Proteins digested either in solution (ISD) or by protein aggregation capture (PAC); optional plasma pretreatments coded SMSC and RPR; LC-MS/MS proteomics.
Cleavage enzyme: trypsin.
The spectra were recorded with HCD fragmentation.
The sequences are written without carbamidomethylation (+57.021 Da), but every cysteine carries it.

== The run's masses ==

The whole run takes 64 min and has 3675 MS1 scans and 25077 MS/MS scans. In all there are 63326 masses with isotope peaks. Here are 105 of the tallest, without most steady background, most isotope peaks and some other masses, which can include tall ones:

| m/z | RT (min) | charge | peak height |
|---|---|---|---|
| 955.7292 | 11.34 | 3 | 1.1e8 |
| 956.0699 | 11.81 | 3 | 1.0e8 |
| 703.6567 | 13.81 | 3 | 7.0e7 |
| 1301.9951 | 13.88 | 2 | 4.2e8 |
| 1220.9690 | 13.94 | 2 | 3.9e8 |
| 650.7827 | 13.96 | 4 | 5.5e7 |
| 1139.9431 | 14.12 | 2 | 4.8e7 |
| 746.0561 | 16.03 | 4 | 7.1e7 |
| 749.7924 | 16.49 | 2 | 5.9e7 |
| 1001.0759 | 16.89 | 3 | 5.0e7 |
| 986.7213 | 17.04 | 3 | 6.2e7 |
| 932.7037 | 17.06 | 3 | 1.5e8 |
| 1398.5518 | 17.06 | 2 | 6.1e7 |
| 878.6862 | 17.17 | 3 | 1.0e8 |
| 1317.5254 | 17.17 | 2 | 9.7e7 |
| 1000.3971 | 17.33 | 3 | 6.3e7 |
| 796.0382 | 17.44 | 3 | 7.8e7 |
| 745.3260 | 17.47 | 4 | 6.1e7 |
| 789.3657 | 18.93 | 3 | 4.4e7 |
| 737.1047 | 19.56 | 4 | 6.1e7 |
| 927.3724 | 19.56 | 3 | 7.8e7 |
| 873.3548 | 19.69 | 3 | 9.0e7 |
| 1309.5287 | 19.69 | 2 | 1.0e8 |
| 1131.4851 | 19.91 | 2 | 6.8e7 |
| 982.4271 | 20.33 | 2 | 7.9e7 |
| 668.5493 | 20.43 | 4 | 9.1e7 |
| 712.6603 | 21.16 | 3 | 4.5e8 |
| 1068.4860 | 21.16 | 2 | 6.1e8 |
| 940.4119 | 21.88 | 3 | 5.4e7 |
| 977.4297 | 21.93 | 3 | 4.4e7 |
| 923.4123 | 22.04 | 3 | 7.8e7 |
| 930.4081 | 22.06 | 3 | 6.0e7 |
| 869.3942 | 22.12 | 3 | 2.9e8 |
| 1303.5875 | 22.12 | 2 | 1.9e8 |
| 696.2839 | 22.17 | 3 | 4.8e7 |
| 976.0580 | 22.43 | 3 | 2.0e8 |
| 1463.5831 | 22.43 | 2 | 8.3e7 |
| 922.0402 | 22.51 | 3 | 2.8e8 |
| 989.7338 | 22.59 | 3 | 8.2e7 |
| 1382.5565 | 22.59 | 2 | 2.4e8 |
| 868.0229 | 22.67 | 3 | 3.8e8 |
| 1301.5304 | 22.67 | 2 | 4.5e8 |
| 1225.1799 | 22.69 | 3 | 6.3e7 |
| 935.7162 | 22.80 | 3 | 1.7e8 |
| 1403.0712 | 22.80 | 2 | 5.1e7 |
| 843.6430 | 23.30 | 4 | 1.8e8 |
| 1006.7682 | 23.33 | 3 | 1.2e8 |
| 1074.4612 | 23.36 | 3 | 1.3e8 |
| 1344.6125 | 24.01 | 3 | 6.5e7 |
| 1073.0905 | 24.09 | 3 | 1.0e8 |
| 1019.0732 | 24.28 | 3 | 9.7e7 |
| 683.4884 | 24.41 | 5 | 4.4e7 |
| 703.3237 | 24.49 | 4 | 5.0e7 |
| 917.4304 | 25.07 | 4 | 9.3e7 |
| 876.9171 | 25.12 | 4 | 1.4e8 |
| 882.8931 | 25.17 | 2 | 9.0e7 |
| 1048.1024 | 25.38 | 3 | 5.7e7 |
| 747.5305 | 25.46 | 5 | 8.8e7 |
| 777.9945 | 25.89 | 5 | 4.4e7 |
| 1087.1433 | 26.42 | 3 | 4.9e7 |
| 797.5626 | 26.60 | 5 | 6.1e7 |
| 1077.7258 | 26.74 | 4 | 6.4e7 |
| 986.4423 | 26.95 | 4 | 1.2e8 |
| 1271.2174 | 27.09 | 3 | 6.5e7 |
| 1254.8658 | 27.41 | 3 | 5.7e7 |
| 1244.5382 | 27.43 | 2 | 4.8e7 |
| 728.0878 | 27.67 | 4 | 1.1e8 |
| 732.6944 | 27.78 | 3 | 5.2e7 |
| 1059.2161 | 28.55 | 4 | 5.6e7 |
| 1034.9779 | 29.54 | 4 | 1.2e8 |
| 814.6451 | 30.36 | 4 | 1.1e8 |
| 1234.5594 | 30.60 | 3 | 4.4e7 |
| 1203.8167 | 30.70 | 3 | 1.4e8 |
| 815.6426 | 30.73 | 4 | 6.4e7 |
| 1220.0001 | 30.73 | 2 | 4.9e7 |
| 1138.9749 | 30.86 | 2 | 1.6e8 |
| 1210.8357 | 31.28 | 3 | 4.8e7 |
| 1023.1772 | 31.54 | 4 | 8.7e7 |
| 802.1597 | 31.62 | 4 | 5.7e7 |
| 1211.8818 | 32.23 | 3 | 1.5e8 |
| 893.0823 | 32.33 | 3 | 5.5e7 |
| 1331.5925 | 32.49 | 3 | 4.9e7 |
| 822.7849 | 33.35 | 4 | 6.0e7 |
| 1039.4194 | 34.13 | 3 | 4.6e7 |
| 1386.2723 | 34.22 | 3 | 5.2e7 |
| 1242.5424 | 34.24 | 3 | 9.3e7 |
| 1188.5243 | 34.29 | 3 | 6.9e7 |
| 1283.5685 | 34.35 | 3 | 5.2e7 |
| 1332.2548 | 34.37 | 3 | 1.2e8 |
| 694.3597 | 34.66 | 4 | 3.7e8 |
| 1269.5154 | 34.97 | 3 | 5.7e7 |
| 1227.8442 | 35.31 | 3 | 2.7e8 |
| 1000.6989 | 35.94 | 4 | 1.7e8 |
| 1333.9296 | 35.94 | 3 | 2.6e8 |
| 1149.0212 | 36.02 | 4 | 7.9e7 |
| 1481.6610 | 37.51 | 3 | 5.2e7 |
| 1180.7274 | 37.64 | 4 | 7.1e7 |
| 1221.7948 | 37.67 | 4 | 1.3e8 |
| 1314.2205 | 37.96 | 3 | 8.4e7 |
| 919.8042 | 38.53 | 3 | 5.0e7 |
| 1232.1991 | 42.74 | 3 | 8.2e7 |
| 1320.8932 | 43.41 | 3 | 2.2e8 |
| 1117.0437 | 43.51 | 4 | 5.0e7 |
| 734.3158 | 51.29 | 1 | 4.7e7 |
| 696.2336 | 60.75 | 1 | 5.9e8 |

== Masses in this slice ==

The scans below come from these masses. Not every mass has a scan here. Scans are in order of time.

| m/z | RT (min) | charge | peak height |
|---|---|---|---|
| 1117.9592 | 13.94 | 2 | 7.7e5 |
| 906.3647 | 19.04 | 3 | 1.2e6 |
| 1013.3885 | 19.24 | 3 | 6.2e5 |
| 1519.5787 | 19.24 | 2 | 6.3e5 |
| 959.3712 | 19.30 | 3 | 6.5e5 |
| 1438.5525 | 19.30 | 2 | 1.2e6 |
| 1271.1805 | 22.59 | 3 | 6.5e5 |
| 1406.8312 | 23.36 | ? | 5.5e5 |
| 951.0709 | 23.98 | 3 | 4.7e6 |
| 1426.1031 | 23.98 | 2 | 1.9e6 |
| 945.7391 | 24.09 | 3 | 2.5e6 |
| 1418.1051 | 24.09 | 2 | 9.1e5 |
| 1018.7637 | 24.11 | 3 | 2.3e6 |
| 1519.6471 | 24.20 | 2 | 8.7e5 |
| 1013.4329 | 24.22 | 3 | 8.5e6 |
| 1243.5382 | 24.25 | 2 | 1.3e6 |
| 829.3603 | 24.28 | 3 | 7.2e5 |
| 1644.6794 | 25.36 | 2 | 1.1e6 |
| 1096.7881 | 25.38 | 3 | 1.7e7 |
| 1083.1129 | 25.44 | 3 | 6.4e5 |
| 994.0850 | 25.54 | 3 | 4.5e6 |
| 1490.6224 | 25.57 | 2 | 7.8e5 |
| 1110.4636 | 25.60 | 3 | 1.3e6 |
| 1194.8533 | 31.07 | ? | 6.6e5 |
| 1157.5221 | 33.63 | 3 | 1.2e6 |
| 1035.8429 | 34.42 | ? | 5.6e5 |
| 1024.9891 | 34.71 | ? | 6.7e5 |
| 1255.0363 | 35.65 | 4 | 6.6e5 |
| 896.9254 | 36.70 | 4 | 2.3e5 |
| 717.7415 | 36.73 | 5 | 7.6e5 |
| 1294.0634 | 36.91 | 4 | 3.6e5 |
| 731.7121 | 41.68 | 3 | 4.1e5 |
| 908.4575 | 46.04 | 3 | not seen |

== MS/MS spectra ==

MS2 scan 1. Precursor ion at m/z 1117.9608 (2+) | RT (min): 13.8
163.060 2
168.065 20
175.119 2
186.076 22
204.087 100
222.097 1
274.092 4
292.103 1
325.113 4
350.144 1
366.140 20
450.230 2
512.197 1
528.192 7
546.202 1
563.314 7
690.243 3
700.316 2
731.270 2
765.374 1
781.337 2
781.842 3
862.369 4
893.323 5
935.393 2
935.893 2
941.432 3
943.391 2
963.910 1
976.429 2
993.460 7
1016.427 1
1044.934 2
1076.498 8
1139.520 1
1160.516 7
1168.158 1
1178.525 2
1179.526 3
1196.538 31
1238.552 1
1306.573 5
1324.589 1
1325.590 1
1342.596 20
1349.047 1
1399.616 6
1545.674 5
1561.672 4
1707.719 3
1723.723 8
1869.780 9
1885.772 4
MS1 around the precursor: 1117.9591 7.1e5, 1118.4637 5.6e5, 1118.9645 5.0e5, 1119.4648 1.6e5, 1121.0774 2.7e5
Candidate peptides:
1. NNSDISSTR with an N-glycan of about 1241 Da, composition not settled [90%]
Marked peaks:
204.087 → oxonium HexNAc
1196.538 → Y1+
186.076 → oxonium HexNAc-H2O
1342.596 → Y1+Fuc+
168.065 → oxonium HexNAc-2H2O
366.140 → oxonium HexHexNAc
1723.723 → Y4+
563.314 → y5+
993.460 → Y0+
528.192 → oxonium Hex2HexNAc
1399.616 → Y2+
1545.674 → Y2+Fuc+
1561.672 → Y3+
1885.772 → Y5+
862.369 → Y4++
781.842 → Y3++ isotope
781.337 → Y3++
175.119 → y1+
943.391 → Y5++
450.230 → y4+
700.316 → Y2++
512.197 → oxonium HexHexNAcFuc
765.374 → y7+

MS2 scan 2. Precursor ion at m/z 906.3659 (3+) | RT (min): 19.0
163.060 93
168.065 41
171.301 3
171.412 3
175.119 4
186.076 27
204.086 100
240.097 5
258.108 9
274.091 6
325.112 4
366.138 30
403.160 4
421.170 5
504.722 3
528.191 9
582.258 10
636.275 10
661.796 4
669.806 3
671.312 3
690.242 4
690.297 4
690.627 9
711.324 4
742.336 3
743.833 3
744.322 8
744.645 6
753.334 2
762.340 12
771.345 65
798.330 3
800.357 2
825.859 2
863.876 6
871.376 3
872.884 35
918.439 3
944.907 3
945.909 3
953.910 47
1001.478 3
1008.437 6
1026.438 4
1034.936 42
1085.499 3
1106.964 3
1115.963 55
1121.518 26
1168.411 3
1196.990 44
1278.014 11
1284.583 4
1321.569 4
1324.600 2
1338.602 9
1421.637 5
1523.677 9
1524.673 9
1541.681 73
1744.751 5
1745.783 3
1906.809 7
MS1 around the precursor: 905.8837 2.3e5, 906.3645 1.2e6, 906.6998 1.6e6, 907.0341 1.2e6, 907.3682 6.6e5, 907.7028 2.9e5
Candidate peptides:
1. EQYIHENYSR carrying about 1378 Da of N-glycan of unsettled composition [90%]
Marked peaks:
204.086 → oxonium HexNAc
1541.681 → Y1+
771.345 → Y1++
1115.963 → Y5++
953.910 → Y3++
1034.936 → Y4++
168.065 → oxonium HexNAc-2H2O
872.884 → Y2++
366.138 → oxonium HexHexNAc
186.076 → oxonium HexNAc-H2O
636.275 → Y3+++
582.258 → Y2+++
1338.602 → Y0+
258.108 → b2+
528.191 → oxonium Hex2HexNAc
690.627 → Y4+++ isotope
1906.809 → Y3+
421.170 → b3+
240.097 → b2-H2O+
1744.751 → Y2+
403.160 → b3-H2O+
175.119 → y1+
690.297 → Y4+++
669.806 → Y0++
671.312 → b5+
918.439 → y7+
800.357 → b6+

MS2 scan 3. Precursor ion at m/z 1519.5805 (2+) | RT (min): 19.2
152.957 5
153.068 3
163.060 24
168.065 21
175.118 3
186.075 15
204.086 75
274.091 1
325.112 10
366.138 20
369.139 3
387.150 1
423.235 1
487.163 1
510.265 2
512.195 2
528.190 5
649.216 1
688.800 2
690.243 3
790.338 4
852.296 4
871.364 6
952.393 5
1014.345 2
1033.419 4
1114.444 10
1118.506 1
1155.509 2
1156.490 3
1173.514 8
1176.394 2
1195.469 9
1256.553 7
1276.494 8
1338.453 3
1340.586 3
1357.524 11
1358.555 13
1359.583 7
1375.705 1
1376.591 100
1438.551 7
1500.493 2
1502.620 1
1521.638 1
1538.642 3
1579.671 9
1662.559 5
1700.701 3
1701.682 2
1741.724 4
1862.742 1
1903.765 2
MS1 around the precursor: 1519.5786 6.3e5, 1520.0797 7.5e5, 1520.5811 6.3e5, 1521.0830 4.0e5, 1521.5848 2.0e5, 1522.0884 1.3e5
Candidate peptides:
1. EEQYNSTFR with an N-glycan of about 1865 Da, composition not settled [90%]
Marked peaks:
1376.591 → Y1+
204.086 → oxonium HexNAc
168.065 → oxonium HexNAc-2H2O
366.138 → oxonium HexHexNAc
186.075 → oxonium HexNAc-H2O
1579.671 → Y2+
1173.514 → Y0+
871.364 → Y3++
528.190 → oxonium Hex2HexNAc
952.393 → Y4++
1741.724 → Y3+
790.338 → Y2++
1033.419 → Y5++
175.118 → y1+
369.139 → b3-H2O+
688.800 → Y1++
1903.765 → Y4+
510.265 → y4+
387.150 → b3+
423.235 → y3+

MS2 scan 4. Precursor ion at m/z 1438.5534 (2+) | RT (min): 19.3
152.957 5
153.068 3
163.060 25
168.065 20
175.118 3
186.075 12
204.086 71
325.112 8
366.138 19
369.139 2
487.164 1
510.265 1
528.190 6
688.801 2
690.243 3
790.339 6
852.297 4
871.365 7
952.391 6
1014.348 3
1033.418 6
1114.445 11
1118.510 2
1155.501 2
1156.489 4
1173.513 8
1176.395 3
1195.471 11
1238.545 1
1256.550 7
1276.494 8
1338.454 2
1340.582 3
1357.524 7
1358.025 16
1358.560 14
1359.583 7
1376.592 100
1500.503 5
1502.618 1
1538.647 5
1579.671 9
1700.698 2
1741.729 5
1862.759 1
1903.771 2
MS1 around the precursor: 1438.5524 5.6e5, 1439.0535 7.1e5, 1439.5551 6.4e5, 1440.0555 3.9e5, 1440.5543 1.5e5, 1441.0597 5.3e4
Candidate peptides:
1. EEQYN(HexNAc2Hex8)STFR [90%]
Marked peaks:
1376.592 → Y1+
204.086 → oxonium HexNAc
168.065 → oxonium HexNAc-2H2O
366.138 → oxonium HexHexNAc
186.075 → oxonium HexNAc-H2O
1579.671 → Y2+
1173.513 → Y0+
871.365 → Y3++
1033.418 → Y5++
790.339 → Y2++
952.391 → Y4++
528.190 → oxonium Hex2HexNAc
1741.729 → Y3+
175.118 → y1+
369.139 → b3-H2O+
688.801 → Y1++
1903.771 → Y4+
510.265 → y4+

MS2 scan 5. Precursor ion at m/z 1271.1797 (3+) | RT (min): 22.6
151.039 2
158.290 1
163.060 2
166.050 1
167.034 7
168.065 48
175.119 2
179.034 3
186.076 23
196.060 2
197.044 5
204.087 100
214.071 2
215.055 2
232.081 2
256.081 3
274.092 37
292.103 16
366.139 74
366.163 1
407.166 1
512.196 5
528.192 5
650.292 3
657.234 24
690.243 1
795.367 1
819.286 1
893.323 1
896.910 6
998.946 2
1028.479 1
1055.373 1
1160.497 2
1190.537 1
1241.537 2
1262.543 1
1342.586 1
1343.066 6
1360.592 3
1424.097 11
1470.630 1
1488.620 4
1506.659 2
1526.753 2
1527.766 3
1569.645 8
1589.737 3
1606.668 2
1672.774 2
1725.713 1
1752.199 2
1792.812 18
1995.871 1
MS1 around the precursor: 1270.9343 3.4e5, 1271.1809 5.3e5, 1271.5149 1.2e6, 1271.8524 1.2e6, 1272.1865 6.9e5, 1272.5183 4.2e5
Candidate peptides: no confident match

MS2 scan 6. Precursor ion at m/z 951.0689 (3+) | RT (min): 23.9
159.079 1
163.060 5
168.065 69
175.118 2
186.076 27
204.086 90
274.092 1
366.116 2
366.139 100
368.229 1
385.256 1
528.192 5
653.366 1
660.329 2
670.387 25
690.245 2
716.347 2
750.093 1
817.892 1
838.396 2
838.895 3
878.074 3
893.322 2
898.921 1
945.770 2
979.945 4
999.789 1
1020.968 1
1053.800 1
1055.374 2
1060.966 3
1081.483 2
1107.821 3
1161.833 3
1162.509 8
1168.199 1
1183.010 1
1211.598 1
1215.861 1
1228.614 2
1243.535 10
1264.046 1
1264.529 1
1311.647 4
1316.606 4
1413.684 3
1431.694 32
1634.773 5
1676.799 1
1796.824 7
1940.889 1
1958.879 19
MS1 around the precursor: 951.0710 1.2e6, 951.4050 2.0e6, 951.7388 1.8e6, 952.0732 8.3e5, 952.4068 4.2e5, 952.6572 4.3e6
Candidate peptides:
1. EN(HexNAc4Hex5)ISDPTSPLR [90%]
Marked peaks:
366.139 → oxonium HexHexNAc
204.086 → oxonium HexNAc
168.065 → oxonium HexNAc-2H2O
1431.694 → Y1+
186.076 → oxonium HexNAc-H2O
670.387 → y6+
1958.879 → Y4+
1796.824 → Y3+
528.192 → oxonium Hex2HexNAc
1634.773 → Y2+
979.945 → Y4++
1060.966 → Y5++
1228.614 → Y0+
716.347 → Y1++
175.118 → y1+
898.921 → Y3++
817.892 → Y2++
368.229 → y3-NH3+
385.256 → y3+
653.366 → y6-NH3+

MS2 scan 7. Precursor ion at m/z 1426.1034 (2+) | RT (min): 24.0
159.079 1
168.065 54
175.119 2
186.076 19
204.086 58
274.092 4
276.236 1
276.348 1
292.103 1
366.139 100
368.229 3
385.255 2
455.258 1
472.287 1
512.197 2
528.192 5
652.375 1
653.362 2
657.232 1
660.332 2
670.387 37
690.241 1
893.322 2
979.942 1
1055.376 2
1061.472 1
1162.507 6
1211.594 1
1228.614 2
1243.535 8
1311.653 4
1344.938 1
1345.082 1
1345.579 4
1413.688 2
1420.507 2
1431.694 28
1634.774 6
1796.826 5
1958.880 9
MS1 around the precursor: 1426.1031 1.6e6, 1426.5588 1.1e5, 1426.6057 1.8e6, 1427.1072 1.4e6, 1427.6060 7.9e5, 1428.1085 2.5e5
Candidate peptides:
1. ENISDPTSPLR with an N-glycan of about 1623 Da, composition not settled [90%]
Marked peaks:
366.139 → oxonium HexHexNAc
204.086 → oxonium HexNAc
168.065 → oxonium HexNAc-2H2O
670.387 → y6+
1431.694 → Y1+
186.076 → oxonium HexNAc-H2O
1958.880 → Y4+
1634.774 → Y2+
1796.826 → Y3+
528.192 → oxonium Hex2HexNAc
368.229 → y3-NH3+
175.119 → y1+
653.362 → y6-NH3+
385.255 → y3+
1228.614 → Y0+
652.375 → y6-H2O+
472.287 → y4+
979.942 → Y4++
455.258 → y4-NH3+

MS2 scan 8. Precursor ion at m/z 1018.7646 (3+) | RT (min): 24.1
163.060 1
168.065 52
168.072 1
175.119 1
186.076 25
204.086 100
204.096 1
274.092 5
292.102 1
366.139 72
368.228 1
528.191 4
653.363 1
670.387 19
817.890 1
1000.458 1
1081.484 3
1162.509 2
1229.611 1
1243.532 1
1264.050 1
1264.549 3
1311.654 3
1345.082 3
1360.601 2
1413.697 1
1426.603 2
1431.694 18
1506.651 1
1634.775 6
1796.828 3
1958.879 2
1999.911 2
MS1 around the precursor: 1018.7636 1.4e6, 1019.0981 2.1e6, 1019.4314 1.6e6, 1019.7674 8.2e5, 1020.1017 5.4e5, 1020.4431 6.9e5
Candidate peptides:
1. ENISDPTSPLR, glycosylated (about 1826 Da of glycan, composition uncertain) [90%]
Marked peaks:
204.086 → oxonium HexNAc
366.139 → oxonium HexHexNAc
168.065 → oxonium HexNAc-2H2O
186.076 → oxonium HexNAc-H2O
670.387 → y6+
1431.694 → Y1+
1634.775 → Y2+
528.191 → oxonium Hex2HexNAc
1796.828 → Y3+
1958.879 → Y4+
175.119 → y1+
817.890 → Y2++
368.228 → y3-NH3+
653.363 → y6-NH3+

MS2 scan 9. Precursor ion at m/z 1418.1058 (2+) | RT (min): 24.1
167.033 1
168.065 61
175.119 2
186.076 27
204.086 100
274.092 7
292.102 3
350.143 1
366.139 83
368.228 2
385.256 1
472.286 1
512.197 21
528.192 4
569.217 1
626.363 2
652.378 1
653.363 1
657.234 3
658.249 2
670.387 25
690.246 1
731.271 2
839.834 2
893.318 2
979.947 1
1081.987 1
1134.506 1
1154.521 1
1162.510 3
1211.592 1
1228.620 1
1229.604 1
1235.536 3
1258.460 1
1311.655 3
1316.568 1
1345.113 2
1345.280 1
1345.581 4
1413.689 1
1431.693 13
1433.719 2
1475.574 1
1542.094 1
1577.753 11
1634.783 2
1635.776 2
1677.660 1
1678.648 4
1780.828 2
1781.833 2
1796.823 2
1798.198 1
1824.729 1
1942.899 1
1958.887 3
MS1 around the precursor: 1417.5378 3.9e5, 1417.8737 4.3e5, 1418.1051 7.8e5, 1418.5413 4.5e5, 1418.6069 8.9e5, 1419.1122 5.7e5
Candidate peptides:
1. ENISDPTSPLR, glycosylated (about 1607 Da of glycan, composition uncertain) [90%]
Marked peaks:
204.086 → oxonium HexNAc
366.139 → oxonium HexHexNAc
168.065 → oxonium HexNAc-2H2O
186.076 → oxonium HexNAc-H2O
670.387 → y6+
512.197 → oxonium HexHexNAcFuc
1431.693 → Y1+
1577.753 → Y1+Fuc+
528.192 → oxonium Hex2HexNAc
1958.887 → Y4+
175.119 → y1+
1781.833 → Y2+Fuc+ isotope
1635.776 → Y2+ isotope
368.228 → y3-NH3+
1634.783 → Y2+
1796.823 → Y3+
1780.828 → Y2+Fuc+
653.363 → y6-NH3+
1228.620 → Y0+
385.256 → y3+
979.947 → Y4++
652.378 → y6-H2O+
472.286 → y4+

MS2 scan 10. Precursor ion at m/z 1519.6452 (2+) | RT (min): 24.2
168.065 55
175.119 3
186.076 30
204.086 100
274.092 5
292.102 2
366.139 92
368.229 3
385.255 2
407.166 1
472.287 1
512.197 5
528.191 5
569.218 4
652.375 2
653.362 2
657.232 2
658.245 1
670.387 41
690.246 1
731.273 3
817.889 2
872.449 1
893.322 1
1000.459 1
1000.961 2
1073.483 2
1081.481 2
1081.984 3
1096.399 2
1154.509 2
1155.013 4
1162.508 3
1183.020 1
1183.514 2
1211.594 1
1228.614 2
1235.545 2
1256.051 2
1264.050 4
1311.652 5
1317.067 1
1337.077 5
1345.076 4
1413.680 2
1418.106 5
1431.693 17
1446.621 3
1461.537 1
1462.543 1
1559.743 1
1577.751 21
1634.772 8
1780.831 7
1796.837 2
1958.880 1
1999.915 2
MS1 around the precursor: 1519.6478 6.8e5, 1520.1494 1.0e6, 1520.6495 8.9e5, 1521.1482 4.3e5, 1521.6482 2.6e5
Candidate peptides:
1. ENISDPTSPLR carrying about 1810 Da of N-glycan of unsettled composition [90%]
Marked peaks:
204.086 → oxonium HexNAc
366.139 → oxonium HexHexNAc
168.065 → oxonium HexNAc-2H2O
670.387 → y6+
186.076 → oxonium HexNAc-H2O
1577.751 → Y1+Fuc+
1431.693 → Y1+
1634.772 → Y2+
1780.831 → Y2+Fuc+
528.191 → oxonium Hex2HexNAc
512.197 → oxonium HexHexNAcFuc
368.229 → y3-NH3+
175.119 → y1+
653.362 → y6-NH3+
1228.614 → Y0+
1796.837 → Y3+
385.255 → y3+
817.889 → Y2++
652.375 → y6-H2O+
472.287 → y4+
872.449 → y8+
1958.880 → Y4+

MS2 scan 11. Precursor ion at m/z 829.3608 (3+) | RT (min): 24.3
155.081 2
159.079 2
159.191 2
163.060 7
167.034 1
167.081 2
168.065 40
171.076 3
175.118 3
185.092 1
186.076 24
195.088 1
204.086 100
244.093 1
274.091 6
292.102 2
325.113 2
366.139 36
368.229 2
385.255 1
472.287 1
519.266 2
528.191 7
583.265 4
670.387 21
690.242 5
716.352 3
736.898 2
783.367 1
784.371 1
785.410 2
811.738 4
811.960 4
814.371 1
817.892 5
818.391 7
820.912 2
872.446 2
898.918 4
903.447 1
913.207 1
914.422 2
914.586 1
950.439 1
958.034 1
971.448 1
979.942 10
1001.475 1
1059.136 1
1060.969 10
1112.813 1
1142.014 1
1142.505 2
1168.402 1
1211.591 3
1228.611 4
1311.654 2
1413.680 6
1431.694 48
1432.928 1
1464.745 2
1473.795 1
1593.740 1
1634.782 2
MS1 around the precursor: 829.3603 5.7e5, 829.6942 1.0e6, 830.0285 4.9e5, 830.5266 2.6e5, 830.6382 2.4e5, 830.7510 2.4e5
Candidate peptides:
1. ENISDPTSPLR, glycosylated (about 1257 Da of glycan, composition uncertain) [90%]
Marked peaks:
204.086 → oxonium HexNAc
1431.694 → Y1+
168.065 → oxonium HexNAc-2H2O
366.139 → oxonium HexHexNAc
186.076 → oxonium HexNAc-H2O
670.387 → y6+
979.942 → Y4++
1060.969 → Y5++
818.391 → Y2++ isotope
528.191 → oxonium Hex2HexNAc
817.892 → Y2++
898.918 → Y3++
1228.611 → Y0+
716.352 → Y1++
175.118 → y1+
872.446 → y8+
1634.782 → Y2+
785.410 → y7+
167.081 → int SP-H2O
368.229 → y3-NH3+
185.092 → int SP
472.287 → y4+
385.255 → y3+
244.093 → b2+

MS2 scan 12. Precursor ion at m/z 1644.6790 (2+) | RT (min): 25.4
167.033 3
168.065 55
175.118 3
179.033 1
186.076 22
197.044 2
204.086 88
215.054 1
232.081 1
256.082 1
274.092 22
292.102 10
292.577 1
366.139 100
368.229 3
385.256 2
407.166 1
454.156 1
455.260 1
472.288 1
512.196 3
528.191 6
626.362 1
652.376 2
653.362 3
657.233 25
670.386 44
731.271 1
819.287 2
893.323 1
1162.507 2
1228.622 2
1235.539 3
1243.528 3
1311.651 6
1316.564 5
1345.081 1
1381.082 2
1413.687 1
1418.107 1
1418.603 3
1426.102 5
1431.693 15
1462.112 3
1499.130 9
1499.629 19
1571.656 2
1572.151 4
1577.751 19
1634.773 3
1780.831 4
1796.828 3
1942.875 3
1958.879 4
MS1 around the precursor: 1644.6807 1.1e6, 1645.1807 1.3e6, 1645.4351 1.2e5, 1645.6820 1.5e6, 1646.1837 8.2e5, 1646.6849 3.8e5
Candidate peptides:
1. EN(HexNAc4Hex5Fuc1NeuAc1)ISDPTSPLR [90%]
Marked peaks:
366.139 → oxonium HexHexNAc
204.086 → oxonium HexNAc
168.065 → oxonium HexNAc-2H2O
670.386 → y6+
657.233 → oxonium HexHexNAcNeuAc
274.092 → oxonium NeuAc-H2O
186.076 → oxonium HexNAc-H2O
1577.751 → Y1+Fuc+
1431.693 → Y1+
292.102 → oxonium NeuAc
528.191 → oxonium Hex2HexNAc
1780.831 → Y2+Fuc+
1958.879 → Y4+
1634.773 → Y2+
512.196 → oxonium HexHexNAcFuc
1796.828 → Y3+
368.229 → y3-NH3+
175.118 → y1+
653.362 → y6-NH3+
652.376 → y6-H2O+
1228.622 → Y0+
385.256 → y3+
472.288 → y4+
455.260 → y4-NH3+

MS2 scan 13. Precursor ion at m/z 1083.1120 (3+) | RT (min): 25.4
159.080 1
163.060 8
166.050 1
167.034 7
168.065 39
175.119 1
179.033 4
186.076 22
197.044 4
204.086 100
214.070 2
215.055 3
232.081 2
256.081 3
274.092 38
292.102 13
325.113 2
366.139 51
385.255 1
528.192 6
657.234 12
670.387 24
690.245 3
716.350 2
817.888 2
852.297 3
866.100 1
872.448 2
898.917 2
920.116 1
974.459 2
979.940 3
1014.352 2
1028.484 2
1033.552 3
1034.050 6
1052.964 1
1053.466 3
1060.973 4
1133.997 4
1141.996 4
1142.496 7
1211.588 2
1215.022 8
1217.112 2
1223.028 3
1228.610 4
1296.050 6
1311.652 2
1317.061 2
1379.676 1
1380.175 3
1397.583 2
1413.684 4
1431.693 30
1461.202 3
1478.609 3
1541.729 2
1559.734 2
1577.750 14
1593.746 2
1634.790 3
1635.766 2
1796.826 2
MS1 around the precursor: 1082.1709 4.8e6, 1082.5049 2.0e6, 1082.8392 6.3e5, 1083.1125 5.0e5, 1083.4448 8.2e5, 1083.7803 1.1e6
Candidate peptides:
1. EN(HexNAc3Hex6Fuc1NeuAc1)ISDPTSPLR [90%]
Marked peaks:
204.086 → oxonium HexNAc
366.139 → oxonium HexHexNAc
168.065 → oxonium HexNAc-2H2O
274.092 → oxonium NeuAc-H2O
1431.693 → Y1+
670.387 → y6+
186.076 → oxonium HexNAc-H2O
1577.750 → Y1+Fuc+
292.102 → oxonium NeuAc
657.234 → oxonium HexHexNAcNeuAc
528.192 → oxonium Hex2HexNAc
1060.973 → Y5++
1228.610 → Y0+
979.940 → Y4++
1634.790 → Y2+
817.888 → Y2++
898.917 → Y3++
716.350 → Y1++
872.448 → y8+
1796.826 → Y3+
385.255 → y3+
175.119 → y1+

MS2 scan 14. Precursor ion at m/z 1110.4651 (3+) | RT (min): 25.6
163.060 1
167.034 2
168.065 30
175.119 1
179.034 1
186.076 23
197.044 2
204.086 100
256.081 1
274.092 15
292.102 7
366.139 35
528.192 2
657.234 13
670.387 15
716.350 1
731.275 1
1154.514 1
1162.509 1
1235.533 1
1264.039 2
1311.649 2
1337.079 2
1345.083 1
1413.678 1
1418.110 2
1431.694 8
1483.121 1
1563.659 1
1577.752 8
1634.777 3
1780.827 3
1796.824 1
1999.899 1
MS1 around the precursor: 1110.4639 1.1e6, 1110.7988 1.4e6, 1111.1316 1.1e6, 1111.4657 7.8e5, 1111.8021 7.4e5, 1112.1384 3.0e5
Candidate peptides:
1. EN(HexNAc5Hex4Fuc1NeuAc1)ISDPTSPLR [90%]
Marked peaks:
204.086 → oxonium HexNAc
366.139 → oxonium HexHexNAc
168.065 → oxonium HexNAc-2H2O
186.076 → oxonium HexNAc-H2O
670.387 → y6+
274.092 → oxonium NeuAc-H2O
657.234 → oxonium HexHexNAcNeuAc
1431.694 → Y1+
1577.752 → Y1+Fuc+
292.102 → oxonium NeuAc
1780.827 → Y2+Fuc+
1634.777 → Y2+
528.192 → oxonium Hex2HexNAc
1796.824 → Y3+
716.350 → Y1++
175.119 → y1+

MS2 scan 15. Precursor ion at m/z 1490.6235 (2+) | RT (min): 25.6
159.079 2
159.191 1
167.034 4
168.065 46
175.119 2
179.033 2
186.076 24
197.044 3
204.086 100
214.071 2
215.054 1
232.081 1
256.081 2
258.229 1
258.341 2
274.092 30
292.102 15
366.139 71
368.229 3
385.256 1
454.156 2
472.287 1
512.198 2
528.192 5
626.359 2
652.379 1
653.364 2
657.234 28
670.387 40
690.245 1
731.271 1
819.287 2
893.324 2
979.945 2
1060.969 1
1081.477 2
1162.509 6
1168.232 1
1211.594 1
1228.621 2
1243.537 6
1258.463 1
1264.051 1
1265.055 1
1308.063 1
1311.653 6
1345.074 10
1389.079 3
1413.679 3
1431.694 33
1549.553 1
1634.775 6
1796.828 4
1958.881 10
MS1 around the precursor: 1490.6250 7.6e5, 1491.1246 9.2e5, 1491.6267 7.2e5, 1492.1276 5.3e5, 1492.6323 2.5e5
Candidate peptides:
1. ENISDPTSPLR carrying about 1752 Da of N-glycan of unsettled composition [90%]
Marked peaks:
204.086 → oxonium HexNAc
366.139 → oxonium HexHexNAc
168.065 → oxonium HexNAc-2H2O
670.387 → y6+
1431.694 → Y1+
274.092 → oxonium NeuAc-H2O
657.234 → oxonium HexHexNAcNeuAc
186.076 → oxonium HexNAc-H2O
292.102 → oxonium NeuAc
1958.881 → Y4+
1634.775 → Y2+
528.192 → oxonium Hex2HexNAc
1796.828 → Y3+
368.229 → y3-NH3+
175.119 → y1+
653.364 → y6-NH3+
1228.621 → Y0+
979.945 → Y4++
385.256 → y3+
1060.969 → Y5++
472.287 → y4+
652.379 → y6-H2O+

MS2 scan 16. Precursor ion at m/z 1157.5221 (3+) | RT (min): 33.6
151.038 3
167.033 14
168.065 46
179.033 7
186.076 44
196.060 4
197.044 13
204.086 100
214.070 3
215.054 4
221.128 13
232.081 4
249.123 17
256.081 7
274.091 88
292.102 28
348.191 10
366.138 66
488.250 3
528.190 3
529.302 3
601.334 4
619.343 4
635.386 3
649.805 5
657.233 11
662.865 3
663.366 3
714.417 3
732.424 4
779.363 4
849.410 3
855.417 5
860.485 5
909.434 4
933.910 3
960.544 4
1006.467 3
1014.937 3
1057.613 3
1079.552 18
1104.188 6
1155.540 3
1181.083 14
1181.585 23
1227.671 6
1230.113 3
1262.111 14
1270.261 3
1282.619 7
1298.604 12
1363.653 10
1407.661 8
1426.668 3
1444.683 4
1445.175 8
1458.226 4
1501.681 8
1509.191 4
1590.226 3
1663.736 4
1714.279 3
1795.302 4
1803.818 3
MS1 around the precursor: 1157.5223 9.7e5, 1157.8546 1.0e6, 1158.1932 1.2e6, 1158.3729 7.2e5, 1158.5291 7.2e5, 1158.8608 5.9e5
Candidate peptides: unknown

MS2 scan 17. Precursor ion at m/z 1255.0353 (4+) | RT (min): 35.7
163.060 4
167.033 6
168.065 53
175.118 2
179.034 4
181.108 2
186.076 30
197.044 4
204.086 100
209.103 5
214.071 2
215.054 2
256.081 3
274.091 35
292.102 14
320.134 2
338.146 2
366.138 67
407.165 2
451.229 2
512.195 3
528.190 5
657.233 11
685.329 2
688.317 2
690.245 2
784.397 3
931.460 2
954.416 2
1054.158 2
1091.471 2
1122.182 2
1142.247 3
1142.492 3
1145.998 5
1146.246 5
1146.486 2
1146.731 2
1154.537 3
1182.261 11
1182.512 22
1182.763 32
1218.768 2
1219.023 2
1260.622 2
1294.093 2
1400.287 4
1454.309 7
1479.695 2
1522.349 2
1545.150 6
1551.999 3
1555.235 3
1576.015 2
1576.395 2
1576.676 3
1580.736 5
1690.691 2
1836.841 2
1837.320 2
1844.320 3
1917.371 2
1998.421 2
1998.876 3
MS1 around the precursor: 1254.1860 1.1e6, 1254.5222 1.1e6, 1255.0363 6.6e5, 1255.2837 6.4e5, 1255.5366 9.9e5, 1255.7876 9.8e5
Candidate peptides:
1. HAELSFVFLTDGVTGN(HexNAc4Hex5Fuc1NeuAc1)DSLHESAHSMR [90%]
Marked peaks:
204.086 → oxonium HexNAc
366.138 → oxonium HexHexNAc
168.065 → oxonium HexNAc-2H2O
274.091 → oxonium NeuAc-H2O
186.076 → oxonium HexNAc-H2O
292.102 → oxonium NeuAc
657.233 → oxonium HexHexNAcNeuAc
1580.736 → Y1++
528.190 → oxonium Hex2HexNAc
209.103 → b2+
1154.537 → y10+
1844.320 → Y4++
512.195 → oxonium HexHexNAcFuc
784.397 → b7+
1260.622 → b11+
931.460 → b8+
688.317 → y6+
175.118 → y1+
320.134 → b3-H2O+
1054.158 → Y1+++
685.329 → b6+
451.229 → b4+
338.146 → b3+
181.108 → a2+
954.416 → y8+

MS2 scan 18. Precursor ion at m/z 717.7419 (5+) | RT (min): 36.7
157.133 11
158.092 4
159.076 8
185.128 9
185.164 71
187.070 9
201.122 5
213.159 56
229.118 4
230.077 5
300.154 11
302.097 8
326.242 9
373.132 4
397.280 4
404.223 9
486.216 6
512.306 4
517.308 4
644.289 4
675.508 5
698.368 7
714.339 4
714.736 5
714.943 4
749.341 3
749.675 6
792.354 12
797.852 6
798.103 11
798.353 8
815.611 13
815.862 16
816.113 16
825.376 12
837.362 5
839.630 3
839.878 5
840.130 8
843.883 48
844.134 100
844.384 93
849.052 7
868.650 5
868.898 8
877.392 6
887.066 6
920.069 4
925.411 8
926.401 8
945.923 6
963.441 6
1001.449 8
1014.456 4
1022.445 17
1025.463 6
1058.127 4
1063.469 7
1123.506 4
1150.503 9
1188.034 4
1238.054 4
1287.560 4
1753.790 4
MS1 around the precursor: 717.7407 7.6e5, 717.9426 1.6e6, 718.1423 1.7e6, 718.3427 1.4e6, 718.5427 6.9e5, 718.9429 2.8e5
Candidate peptides:
1. IVLADADLDNAVEFAHHGVFYHQGQCCIAASR [99%]
Marked peaks:
185.164 → a2+
213.159 → b2+
1022.445 → y9+
792.354 → y20+++
825.376 → y21+++
300.154 → int LAD
157.133 → int LA-CO
1150.503 → y10+
185.128 → int LA
326.242 → b3+
187.070 → int AD
404.223 → y4+
925.411 → y24+++
159.076 → int AS
302.097 → int DAD
1001.449 → y26+++
1063.469 → y28+++
698.368 → b7+
849.052 → y22+++
945.923 → y16++
877.392 → y15++
749.675 → y19+++ isotope
887.066 → y23+++
201.122 → int DL-CO
837.362 → y7+
230.077 → int DN
839.878 → y14-H2O++
229.118 → int DL
1188.034 → y20++
517.308 → y5+
158.092 → y1-NH3+
373.132 → int ADAD
644.289 → y11++
1287.560 → y11+
1753.790 → y15+
397.280 → b4+
1123.506 → y19++
714.339 → p-NH3^5
1014.456 → y17++
512.306 → b5+
749.341 → y19+++

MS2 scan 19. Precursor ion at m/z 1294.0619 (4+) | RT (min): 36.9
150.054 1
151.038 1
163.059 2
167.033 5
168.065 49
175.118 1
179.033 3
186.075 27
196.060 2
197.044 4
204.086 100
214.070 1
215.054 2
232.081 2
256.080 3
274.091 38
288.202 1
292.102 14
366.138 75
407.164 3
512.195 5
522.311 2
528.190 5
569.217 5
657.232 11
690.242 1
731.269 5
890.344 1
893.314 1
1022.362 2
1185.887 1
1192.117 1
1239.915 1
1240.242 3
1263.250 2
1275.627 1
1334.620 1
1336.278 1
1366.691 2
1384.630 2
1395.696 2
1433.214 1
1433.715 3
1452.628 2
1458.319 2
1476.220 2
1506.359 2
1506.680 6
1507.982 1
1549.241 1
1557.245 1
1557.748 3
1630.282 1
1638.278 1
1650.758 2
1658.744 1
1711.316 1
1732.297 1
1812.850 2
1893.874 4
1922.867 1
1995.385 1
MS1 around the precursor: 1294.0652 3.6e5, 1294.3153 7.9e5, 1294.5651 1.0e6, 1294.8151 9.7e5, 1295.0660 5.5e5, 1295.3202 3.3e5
Candidate peptides: no peptide assigned

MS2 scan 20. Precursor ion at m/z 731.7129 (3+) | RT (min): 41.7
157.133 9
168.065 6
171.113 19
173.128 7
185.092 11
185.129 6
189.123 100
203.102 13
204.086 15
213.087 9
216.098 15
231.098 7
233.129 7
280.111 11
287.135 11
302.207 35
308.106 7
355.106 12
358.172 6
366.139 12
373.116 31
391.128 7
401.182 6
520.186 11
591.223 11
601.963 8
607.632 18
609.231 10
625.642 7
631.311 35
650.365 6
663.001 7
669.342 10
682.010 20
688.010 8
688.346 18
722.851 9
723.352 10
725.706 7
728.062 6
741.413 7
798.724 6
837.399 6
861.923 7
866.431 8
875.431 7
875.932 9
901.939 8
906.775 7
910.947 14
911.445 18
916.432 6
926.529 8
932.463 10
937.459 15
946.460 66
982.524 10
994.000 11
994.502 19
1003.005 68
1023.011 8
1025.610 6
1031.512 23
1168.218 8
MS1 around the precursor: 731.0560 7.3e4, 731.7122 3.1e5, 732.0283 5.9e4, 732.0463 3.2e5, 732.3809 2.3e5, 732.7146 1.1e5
Candidate peptides:
1. ETCFAEEGKKLVAASQAALGL [90%]
Marked peaks:
189.123 → y2+
1003.005 → b19++
946.460 → b18++
302.207 → y3+
373.116 → b3-H2O+
1031.512 → b20++
994.502 → b19-NH3++
171.113 → y2-H2O+
911.445 → b17++ isotope
937.459 → b18-H2O++
216.098 → int SQ
910.947 → b17++
203.102 → a2+
994.000 → b19-H2O++
520.186 → b4-H2O+
287.135 → int ASQ
591.223 → b5-H2O+
280.111 → int CF-CO
723.352 → b13-H2O++
609.231 → b5+
213.087 → b2-H2O+
875.932 → b16++ isotope
157.133 → int AL-CO
901.939 → b17-H2O++
866.431 → b16-H2O++
1023.011 → b20-NH3++
391.128 → b3+
308.106 → int CF
875.431 → b16++
231.098 → b2+
725.706 → p-H2O+++
185.129 → int AL
358.172 → int AASQ

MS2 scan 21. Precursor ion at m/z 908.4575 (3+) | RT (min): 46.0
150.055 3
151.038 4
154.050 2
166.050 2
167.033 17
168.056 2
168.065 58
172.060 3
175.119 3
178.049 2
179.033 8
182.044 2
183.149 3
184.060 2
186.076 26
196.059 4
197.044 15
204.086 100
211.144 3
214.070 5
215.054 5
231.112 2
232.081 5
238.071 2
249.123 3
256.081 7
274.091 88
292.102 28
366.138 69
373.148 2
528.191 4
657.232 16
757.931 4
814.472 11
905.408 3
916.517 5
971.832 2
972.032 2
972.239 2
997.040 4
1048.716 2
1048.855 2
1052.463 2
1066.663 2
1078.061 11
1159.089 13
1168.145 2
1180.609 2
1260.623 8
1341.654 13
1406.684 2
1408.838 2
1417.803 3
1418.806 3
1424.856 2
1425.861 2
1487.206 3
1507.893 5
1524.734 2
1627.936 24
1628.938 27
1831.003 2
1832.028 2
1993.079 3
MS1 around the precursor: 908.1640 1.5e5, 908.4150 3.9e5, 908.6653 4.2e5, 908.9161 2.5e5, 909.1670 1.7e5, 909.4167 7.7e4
Candidate peptides: unassigned

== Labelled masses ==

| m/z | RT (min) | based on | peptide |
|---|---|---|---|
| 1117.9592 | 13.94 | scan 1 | NNSDISSTR with an N-glycan of about 1241 Da, composition not settled |
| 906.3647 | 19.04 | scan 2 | EQYIHENYSR plus an N-glycan near 1378 Da; its composition is open |
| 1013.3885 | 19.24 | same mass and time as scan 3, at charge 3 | EEQYNSTFR carrying about 1865 Da of N-glycan of unsettled composition |
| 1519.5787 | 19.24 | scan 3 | EEQYNSTFR plus an N-glycan near 1865 Da; its composition is open |
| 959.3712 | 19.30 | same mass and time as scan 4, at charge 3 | EEQYN(HexNAc2Hex8)STFR |
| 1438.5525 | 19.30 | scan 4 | EEQYN(HexNAc2Hex8)STFR |
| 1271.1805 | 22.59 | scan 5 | unknown |
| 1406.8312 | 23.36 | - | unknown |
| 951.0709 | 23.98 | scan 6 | EN(HexNAc4Hex5)ISDPTSPLR |
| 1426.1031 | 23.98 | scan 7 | ENISDPTSPLR, glycosylated (about 1623 Da of glycan, composition uncertain) |
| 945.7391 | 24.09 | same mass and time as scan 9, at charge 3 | ENISDPTSPLR carrying about 1607 Da of N-glycan of unsettled composition |
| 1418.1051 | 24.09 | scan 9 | ENISDPTSPLR, glycosylated (about 1607 Da of glycan, composition uncertain) |
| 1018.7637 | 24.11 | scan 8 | ENISDPTSPLR carrying about 1826 Da of N-glycan of unsettled composition |
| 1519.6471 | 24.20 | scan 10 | ENISDPTSPLR, glycosylated (about 1810 Da of glycan, composition uncertain) |
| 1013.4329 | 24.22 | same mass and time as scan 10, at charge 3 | ENISDPTSPLR carrying about 1810 Da of N-glycan of unsettled composition |
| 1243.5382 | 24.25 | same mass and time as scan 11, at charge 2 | ENISDPTSPLR plus an N-glycan near 1257 Da; its composition is open |
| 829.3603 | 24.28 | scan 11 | ENISDPTSPLR with an N-glycan of about 1257 Da, composition not settled |
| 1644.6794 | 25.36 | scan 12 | EN(HexNAc4Hex5Fuc1NeuAc1)ISDPTSPLR |
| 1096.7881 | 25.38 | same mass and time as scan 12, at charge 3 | EN(HexNAc4Hex5Fuc1NeuAc1)ISDPTSPLR |
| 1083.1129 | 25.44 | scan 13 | EN(HexNAc3Hex6Fuc1NeuAc1)ISDPTSPLR |
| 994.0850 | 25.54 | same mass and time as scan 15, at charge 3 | ENISDPTSPLR, glycosylated (about 1752 Da of glycan, composition uncertain) |
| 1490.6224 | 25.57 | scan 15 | ENISDPTSPLR carrying about 1752 Da of N-glycan of unsettled composition |
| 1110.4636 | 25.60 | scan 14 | EN(HexNAc5Hex4Fuc1NeuAc1)ISDPTSPLR |
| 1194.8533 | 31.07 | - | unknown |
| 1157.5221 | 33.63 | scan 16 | unknown |
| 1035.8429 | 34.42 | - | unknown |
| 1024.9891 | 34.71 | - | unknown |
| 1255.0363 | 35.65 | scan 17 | HAELSFVFLTDGVTGN(HexNAc4Hex5Fuc1NeuAc1)DSLHESAHSMR |
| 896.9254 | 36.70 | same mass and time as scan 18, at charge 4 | IVLADADLDNAVEFAHHGVFYHQGQCCIAASR |
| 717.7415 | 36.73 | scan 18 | IVLADADLDNAVEFAHHGVFYHQGQCCIAASR |
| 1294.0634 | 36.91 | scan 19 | unknown |
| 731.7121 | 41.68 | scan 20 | ETCFAEEGKKLVAASQAALGL |
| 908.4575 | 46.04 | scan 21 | unknown |